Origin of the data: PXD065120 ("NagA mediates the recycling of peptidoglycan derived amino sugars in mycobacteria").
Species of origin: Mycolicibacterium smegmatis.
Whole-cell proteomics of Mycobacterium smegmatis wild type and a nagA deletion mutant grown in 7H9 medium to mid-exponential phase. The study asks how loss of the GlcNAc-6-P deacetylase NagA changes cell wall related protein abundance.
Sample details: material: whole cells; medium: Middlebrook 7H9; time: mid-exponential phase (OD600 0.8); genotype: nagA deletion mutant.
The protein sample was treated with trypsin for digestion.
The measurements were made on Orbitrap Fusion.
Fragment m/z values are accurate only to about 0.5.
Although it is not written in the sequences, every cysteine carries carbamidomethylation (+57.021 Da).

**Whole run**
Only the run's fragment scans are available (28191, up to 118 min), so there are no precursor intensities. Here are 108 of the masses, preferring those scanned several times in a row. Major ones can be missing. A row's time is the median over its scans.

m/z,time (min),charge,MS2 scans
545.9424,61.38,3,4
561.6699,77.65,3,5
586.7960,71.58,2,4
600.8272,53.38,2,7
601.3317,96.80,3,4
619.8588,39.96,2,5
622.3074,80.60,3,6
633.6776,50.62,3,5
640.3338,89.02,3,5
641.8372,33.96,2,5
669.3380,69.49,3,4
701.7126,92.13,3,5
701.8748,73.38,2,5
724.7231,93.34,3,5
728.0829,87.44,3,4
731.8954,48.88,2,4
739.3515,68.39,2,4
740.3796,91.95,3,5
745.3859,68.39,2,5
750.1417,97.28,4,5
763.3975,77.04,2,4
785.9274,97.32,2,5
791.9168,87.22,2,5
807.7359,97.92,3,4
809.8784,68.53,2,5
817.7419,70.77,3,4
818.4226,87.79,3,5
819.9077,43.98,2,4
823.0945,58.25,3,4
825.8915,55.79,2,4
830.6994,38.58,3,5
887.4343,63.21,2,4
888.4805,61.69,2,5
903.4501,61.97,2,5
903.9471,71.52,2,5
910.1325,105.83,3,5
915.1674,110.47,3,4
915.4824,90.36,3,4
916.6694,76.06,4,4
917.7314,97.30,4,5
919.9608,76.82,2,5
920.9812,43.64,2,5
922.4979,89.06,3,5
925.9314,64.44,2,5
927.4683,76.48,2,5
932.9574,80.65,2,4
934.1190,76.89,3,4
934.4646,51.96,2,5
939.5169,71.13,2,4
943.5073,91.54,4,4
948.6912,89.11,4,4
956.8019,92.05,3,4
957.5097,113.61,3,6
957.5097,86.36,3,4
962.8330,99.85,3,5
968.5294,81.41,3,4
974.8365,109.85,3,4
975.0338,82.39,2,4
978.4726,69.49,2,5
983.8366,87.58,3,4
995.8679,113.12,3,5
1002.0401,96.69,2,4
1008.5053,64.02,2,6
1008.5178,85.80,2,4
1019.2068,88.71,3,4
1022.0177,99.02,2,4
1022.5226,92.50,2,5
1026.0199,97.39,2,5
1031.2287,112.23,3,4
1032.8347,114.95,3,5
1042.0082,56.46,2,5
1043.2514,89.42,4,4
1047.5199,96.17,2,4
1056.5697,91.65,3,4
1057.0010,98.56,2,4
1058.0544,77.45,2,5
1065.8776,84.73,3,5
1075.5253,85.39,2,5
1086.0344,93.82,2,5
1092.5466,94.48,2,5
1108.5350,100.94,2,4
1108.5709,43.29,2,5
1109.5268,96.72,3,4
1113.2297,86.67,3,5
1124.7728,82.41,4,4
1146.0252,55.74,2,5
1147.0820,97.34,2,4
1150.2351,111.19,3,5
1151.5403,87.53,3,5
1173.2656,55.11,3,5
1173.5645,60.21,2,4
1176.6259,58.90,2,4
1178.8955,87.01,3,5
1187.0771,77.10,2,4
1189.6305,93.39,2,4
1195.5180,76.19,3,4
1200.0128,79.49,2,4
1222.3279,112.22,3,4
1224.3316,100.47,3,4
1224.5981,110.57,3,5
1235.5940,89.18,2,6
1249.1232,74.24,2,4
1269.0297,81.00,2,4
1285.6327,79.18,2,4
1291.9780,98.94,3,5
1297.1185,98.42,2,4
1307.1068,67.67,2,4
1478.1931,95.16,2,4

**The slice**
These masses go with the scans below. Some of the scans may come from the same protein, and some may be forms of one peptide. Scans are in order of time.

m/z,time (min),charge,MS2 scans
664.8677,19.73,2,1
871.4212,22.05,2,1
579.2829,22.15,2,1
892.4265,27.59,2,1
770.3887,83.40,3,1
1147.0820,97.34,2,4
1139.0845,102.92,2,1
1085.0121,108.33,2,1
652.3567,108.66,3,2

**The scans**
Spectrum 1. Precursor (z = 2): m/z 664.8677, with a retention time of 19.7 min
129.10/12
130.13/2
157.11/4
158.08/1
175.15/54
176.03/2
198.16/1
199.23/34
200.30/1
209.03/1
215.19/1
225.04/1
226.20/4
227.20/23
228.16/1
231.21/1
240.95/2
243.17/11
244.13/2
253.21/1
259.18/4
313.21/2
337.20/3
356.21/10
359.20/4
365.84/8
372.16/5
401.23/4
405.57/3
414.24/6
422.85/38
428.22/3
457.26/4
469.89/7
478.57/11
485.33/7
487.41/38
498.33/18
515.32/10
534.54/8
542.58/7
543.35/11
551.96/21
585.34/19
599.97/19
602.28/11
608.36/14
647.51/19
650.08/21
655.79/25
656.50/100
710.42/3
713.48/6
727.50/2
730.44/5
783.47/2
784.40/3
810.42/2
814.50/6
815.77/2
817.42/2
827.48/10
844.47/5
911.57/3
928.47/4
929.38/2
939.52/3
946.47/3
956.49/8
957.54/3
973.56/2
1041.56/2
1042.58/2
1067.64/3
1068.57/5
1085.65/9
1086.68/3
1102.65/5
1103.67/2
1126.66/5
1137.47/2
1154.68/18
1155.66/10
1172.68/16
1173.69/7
Labelled peaks: 157.11 = y1-H2O, 175.15 = y1, 199.23 = a2, 227.20 = b2, 313.21 = y2-H2O, 356.21 = b3, 365.84 = y6++, 401.23 = y3-NH3, 422.85 = y7++, 457.26 = a4, 485.33 = b4, 487.41 = y8++, 498.33 = y4-NH3, 515.32 = y4, 551.96 = y9++, 585.34 = y5-NH3, 602.28 = y5, 608.36 = y10++, 655.79 = precursor-H2O++, 710.42 = b6-NH3, 713.48 = y6-NH3, 727.50 = b6, 730.44 = y6, 814.50 = b7, 827.48 = y7-NH3, 844.47 = y7, 911.57 = b8, 956.49 = y8-NH3, 957.54 = y8-NH3 iso1, 973.56 = y8, 1085.65 = y9-NH3, 1086.68 = y9-NH3 iso1, 1102.65 = y9, 1103.67 = y9 iso1, 1126.66 = a10, 1154.68 = b10, 1155.66 = b10 iso1
Plausible peptides:
1. LLEENKSPSRR (prob. 99%)

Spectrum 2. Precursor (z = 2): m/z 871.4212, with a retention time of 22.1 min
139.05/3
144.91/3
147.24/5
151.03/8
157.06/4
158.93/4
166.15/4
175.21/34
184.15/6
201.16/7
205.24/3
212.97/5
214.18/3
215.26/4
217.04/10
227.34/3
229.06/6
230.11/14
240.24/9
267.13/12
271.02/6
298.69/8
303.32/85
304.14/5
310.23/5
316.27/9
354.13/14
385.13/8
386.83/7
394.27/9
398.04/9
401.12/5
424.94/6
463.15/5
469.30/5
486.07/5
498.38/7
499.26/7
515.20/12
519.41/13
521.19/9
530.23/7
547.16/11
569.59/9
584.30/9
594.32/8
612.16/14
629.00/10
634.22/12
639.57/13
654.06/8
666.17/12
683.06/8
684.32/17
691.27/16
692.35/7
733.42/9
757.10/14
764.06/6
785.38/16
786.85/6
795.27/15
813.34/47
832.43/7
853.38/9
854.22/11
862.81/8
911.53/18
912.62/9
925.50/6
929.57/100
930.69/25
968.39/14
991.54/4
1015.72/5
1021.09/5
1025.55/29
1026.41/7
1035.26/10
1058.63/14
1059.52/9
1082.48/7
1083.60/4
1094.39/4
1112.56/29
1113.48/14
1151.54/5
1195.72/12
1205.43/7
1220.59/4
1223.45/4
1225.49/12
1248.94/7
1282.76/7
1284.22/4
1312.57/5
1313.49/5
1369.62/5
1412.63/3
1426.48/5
Labelled peaks: 175.21 = y1, 230.11 = b2, 303.32 = y2, 519.41 = y4, 530.23 = b5-NH3, 547.16 = b5, 684.32 = b6, 733.42 = y6, 757.10 = y13++, 785.38 = a7, 795.27 = b7-H2O, 813.34 = b7, 862.81 = precursor-H2O++, 929.57 = y8, 930.69 = y8 iso1, 991.54 = b9-H2O, 1058.63 = y9, 1059.52 = y9 iso1, 1082.48 = a10, 1195.72 = y10, 1282.76 = y11
Plausible peptides:
1. TQDDSHEPVTITDKR (prob. 99%)

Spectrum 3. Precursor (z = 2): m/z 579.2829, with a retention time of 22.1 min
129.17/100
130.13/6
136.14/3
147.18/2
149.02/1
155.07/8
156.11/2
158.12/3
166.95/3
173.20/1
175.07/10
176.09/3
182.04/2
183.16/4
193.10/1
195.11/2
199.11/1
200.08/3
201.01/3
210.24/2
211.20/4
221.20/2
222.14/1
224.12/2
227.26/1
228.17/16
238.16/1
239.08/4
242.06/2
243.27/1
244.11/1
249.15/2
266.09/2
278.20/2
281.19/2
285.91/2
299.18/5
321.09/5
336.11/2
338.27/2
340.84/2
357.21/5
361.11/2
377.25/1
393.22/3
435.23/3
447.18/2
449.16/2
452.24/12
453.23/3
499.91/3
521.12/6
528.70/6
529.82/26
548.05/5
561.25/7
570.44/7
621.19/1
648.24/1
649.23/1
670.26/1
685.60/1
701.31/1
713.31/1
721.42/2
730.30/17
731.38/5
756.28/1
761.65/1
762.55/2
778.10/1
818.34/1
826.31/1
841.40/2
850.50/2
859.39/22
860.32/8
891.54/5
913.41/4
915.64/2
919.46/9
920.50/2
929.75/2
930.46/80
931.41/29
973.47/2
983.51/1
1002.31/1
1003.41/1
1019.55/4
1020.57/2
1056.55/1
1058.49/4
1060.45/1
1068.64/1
Labelled peaks: 136.14 = imm. Y, 158.12 = y1-NH3, 175.07 = y1, 211.20 = b2-NH3, 228.17 = b2, 281.19 = b3-H2O, 299.18 = b3, 321.09 = y2-NH3, 338.27 = y2, 435.23 = y3-NH3, 452.24 = y3, 453.23 = y3 iso1, 529.82 = y8++, 730.30 = y5, 731.38 = y5 iso1, 841.40 = y6-H2O, 859.39 = y6, 860.32 = y6 iso1, 913.41 = y7-NH3, 930.46 = y7, 931.41 = y7 iso1, 1058.49 = y8
Plausible peptides:
1. VKAEYDNYR (prob. 99%)

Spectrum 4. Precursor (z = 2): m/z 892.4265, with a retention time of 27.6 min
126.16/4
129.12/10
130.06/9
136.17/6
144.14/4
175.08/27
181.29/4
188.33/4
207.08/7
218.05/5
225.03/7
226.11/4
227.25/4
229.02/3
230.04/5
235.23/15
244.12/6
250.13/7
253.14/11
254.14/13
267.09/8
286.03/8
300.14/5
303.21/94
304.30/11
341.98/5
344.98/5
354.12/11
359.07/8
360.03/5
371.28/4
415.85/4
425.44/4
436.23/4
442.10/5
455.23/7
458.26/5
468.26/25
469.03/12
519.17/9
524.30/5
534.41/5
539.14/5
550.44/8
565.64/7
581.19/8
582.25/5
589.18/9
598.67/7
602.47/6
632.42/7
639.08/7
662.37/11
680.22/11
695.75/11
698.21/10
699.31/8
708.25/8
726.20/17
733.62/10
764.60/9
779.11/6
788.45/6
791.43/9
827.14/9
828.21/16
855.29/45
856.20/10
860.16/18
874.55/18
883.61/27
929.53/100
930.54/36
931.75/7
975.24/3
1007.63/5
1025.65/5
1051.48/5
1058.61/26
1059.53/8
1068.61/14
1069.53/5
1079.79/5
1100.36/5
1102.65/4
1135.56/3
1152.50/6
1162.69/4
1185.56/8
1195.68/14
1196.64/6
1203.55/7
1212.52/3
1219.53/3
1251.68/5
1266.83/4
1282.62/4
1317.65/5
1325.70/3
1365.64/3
Compared with scan 2, this peptide measures about 42.01 Da heavier. Recurring here: that scan's y1, y2, y4, y8, y9, y10 and y11. Shifted by that mass: scan 2's b5 to 589.18, b6 to 726.20, b7 to 855.29.
Labelled peaks: 144.14 = b1, 175.08 = y1, 244.12 = a2, 254.14 = b2-H2O, 303.21 = y2, 359.07 = a3, 519.17 = y4, 589.18 = b5, 632.42 = y5, 698.21 = a6, 708.25 = b6-H2O, 726.20 = b6, 855.29 = b7, 856.20 = b7 iso1, 883.61 = precursor-H2O++, 929.53 = y8, 930.54 = y8 iso1, 1051.48 = b9, 1058.61 = y9, 1059.53 = y9 iso1, 1152.50 = b10, 1195.68 = y10, 1196.64 = y10 iso1, 1282.62 = y11
Plausible peptides:
1. [Acetyl]-TQDDSHEPVTITDKR (prob. 99%)

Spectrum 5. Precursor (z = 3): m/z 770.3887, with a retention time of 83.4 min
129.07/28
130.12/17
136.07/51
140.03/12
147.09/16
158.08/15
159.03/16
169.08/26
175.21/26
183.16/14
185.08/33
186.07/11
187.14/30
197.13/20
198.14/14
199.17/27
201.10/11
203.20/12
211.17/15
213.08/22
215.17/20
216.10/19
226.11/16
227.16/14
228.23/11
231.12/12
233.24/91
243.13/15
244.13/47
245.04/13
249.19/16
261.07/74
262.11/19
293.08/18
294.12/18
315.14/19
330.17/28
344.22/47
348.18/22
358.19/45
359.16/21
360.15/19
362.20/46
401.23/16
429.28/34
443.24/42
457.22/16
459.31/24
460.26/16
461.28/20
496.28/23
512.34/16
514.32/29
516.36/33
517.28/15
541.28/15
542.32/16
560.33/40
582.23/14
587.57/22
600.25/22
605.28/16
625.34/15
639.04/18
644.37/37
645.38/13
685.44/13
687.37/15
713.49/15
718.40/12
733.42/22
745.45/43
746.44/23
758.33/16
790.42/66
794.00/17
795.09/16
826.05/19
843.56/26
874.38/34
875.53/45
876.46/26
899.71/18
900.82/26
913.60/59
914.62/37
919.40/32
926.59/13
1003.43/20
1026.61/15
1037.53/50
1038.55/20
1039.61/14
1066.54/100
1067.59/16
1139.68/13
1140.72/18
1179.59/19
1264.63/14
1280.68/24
Labelled peaks: 129.07 = y1-H2O, 136.07 = imm. Y, 147.09 = y1, 233.24 = a2, 243.13 = b2-H2O, 244.13 = y2, 261.07 = b2, 315.14 = y3, 330.17 = b3-H2O, 348.18 = b3, 443.24 = b4-H2O, 459.31 = y5, 461.28 = b4, 516.36 = y6, 517.28 = y6 iso1, 542.32 = b5-H2O, 560.33 = b5, 644.37 = y8, 645.38 = y8 iso1, 718.40 = b14++, 745.45 = y9, 746.44 = y9 iso1, 874.38 = y10, 875.53 = y19++, 1037.53 = y11, 1038.55 = y11 iso1, 1264.63 = y14
Plausible peptides:
1. M[Oxidation]LSIVPLM[Oxidation]AGGGLYETGAGGSAPK (prob. 99%)

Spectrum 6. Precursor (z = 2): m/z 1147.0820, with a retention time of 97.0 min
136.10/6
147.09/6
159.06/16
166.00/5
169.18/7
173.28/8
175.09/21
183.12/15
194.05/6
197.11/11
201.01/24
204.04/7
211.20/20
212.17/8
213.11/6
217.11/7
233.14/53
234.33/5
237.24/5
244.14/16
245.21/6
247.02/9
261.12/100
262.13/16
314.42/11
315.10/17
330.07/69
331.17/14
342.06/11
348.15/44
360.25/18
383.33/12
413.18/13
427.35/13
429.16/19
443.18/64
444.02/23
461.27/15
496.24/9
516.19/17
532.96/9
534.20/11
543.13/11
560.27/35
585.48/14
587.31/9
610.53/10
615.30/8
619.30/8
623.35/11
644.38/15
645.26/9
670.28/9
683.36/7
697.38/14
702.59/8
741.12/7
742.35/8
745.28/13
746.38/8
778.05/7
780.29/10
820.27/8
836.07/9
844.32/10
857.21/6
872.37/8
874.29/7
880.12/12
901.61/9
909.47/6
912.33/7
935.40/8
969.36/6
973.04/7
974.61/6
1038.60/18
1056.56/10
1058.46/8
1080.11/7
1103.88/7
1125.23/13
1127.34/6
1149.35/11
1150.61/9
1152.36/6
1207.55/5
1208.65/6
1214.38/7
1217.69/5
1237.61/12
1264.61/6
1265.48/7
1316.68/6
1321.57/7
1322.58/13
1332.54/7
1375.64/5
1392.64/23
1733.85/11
Against scan 5, this peptide measures about 15.99 Da lighter. Shared peaks include that scan's y1, y2, y3, y6, y8, y9, y10 and y14.
Labelled peaks: 136.10 = imm. Y, 147.09 = y1, 233.14 = a2, 244.14 = y2, 261.12 = b2, 315.10 = y3, 330.07 = b3-H2O, 348.15 = b3, 443.18 = b4-H2O, 444.02 = b4-H2O iso1, 461.27 = b4, 516.19 = y6, 560.27 = b5, 587.31 = y7, 644.38 = y8, 742.35 = a7, 745.28 = y9, 746.38 = y9 iso1, 874.29 = y10, 1058.46 = a11, 1150.61 = y12, 1207.55 = y13, 1264.61 = y14, 1321.57 = y15, 1375.64 = y16-NH3, 1392.64 = y16, 1733.85 = y19
Plausible peptides:
1. M[Oxidation]LSIVPLMAGGGLYETGAGGSAPK (prob. 99%)

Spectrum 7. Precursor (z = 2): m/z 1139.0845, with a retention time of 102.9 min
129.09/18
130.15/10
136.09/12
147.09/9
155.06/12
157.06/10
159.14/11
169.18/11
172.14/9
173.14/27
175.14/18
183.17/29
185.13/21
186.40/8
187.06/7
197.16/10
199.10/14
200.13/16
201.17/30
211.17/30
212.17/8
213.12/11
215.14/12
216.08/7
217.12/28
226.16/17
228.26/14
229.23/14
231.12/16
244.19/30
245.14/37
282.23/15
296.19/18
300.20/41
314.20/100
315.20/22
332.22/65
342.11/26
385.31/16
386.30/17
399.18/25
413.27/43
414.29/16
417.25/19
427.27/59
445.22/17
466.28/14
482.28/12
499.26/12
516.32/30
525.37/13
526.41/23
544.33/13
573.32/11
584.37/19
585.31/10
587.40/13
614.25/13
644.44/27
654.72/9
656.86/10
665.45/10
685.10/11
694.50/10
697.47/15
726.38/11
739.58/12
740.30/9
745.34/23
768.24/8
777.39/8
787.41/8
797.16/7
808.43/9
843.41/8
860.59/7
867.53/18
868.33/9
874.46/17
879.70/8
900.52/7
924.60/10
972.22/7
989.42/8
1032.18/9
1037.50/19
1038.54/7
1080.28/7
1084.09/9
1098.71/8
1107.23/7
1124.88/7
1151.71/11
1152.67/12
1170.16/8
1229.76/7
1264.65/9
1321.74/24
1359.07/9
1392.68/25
Compared with scan 6, this peptide measures about 16.00 Da lighter. Shared peaks include scan 6's y6, y7, y8, y9, y10, y14, y15 and y16. Shifted by that mass: scan 6's b2 to 245.14, b3 to 332.22, b4 to 445.22, b5 to 544.33.
Labelled peaks: 129.09 = y1-H2O, 136.09 = imm. Y, 147.09 = y1, 217.12 = a2, 226.16 = y2-H2O, 244.19 = y2, 245.14 = b2, 314.20 = b3-H2O, 315.20 = y3, 332.22 = b3, 417.25 = a4, 427.27 = b4-H2O, 445.22 = b4, 499.26 = y6-NH3, 516.32 = y6, 526.41 = b5-H2O, 544.33 = b5, 587.40 = y7, 644.44 = y8, 726.38 = a7, 745.34 = y9, 867.53 = b8-H2O, 868.33 = b8-H2O iso1, 874.46 = y10, 1037.50 = y11, 1038.54 = y11 iso1, 1264.65 = y14, 1321.74 = y15, 1392.68 = y16
Plausible peptides:
1. MLSIVPLMAGGGLYETGAGGSAPK (prob. 99%)

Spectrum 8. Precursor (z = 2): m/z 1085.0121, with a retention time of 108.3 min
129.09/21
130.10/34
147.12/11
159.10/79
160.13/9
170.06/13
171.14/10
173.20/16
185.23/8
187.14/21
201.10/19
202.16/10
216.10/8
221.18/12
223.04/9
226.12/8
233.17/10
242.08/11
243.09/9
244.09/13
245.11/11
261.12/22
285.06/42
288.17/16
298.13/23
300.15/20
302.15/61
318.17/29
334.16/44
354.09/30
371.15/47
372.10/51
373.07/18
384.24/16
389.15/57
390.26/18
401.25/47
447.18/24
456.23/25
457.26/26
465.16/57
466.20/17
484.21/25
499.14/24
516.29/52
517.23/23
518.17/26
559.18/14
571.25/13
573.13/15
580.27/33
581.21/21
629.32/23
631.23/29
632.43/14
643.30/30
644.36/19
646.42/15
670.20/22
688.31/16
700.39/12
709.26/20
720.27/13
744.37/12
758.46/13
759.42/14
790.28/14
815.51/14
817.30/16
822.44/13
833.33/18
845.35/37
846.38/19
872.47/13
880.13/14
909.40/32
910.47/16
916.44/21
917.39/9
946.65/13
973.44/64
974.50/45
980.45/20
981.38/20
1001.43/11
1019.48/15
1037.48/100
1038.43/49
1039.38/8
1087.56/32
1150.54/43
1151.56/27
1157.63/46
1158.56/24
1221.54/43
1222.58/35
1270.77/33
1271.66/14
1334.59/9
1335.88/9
Labelled peaks: 129.09 = y1-H2O, 130.10 = y1-NH3, 147.12 = y1, 244.09 = y2-NH3, 261.12 = y2, 300.15 = y3-H2O, 302.15 = b2, 318.17 = y3, 371.15 = b3-H2O, 389.15 = b3, 390.26 = b3 iso1, 447.18 = y4-H2O, 465.16 = y4, 466.20 = y4 iso1, 484.21 = b4-H2O, 559.18 = b5, 580.27 = y5, 670.20 = b6-H2O, 688.31 = b6, 709.26 = y6, 817.30 = b7-H2O, 822.44 = y7, 909.40 = y8, 910.47 = y8 iso1, 980.45 = y9, 1001.43 = b9-H2O, 1019.48 = b9, 1037.48 = y10, 1038.43 = y10 iso1, 1150.54 = y11, 1151.56 = y11 iso1, 1221.54 = y12, 1222.58 = y12 iso1, 1334.59 = y13
Plausible peptides:
1. WDSLGEFLALGASLEDM[Oxidation]GNK (prob. 99%)

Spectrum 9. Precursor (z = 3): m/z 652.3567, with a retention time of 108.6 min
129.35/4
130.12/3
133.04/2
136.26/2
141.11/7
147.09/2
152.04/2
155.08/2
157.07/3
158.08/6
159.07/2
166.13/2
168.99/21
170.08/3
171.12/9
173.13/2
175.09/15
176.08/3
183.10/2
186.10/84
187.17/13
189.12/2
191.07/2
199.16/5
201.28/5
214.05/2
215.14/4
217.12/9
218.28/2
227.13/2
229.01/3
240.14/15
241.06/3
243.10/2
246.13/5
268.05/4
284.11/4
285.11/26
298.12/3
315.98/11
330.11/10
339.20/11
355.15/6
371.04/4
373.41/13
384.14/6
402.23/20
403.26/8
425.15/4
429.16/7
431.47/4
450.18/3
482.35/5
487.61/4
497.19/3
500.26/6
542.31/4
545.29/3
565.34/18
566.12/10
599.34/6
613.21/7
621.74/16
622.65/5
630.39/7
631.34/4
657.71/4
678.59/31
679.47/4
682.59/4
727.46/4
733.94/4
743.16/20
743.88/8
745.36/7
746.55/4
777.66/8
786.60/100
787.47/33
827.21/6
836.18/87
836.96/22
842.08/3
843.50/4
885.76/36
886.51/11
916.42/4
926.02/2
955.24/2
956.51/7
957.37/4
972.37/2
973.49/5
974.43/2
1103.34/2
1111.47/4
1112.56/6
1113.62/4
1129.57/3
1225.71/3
Labelled peaks: 168.99 = b2-NH3, 175.09 = y1, 186.10 = b2, 246.13 = y2, 285.11 = b3, 315.98 = y5++, 373.41 = y6++, 402.23 = y3, 565.34 = y10++, 621.74 = y11++, 630.39 = y5, 678.59 = y12++, 743.16 = y13++, 745.36 = y6, 746.55 = y6 iso1, 777.66 = b15++ or y14-H2O++, 786.60 = y14++, 836.18 = y15++, 885.76 = y16++, 973.49 = y8, 974.43 = y8 iso1, 1129.57 = y10
Plausible peptides:
1. ANVVSELLGVLDDLDRAR (prob. 99%)

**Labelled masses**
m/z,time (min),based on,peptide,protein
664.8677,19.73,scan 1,LLEENKSPSRR,Isocitrate dehydrogenase [NADP] (A0QSZ3)
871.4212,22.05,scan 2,TQDDSHEPVTITDKR,grpE
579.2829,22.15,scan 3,VKAEYDNYR,grpE
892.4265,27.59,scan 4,[Acetyl]-TQDDSHEPVTITDKR,grpE
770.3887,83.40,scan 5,M[Oxidation]LSIVPLM[Oxidation]AGGGLYETGAGGSAPK,Isocitrate dehydrogenase [NADP] (A0QSZ3)
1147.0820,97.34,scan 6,M[Oxidation]LSIVPLMAGGGLYETGAGGSAPK,Isocitrate dehydrogenase [NADP] (A0QSZ3)
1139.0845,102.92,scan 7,MLSIVPLMAGGGLYETGAGGSAPK,Isocitrate dehydrogenase [NADP] (A0QSZ3)
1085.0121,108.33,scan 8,WDSLGEFLALGASLEDM[Oxidation]GNK,Isocitrate dehydrogenase [NADP] (A0QSZ3)
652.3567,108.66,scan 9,ANVVSELLGVLDDLDRAR,grpE

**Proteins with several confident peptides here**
- Scans 1, 5, 6, 7 and 8: 3 peptides of Isocitrate dehydrogenase [NADP] (MSMEG_1654, A0QSZ3). These scans cover residues 568-591, 604-623 and 643-653 of its 743 residues.
- Scans 2, 3, 4 and 9: 3 peptides of Protein GrpE (grpE, A0QQC9). These scans cover residues 2-16, 61-69 and 85-102 of its 216 residues.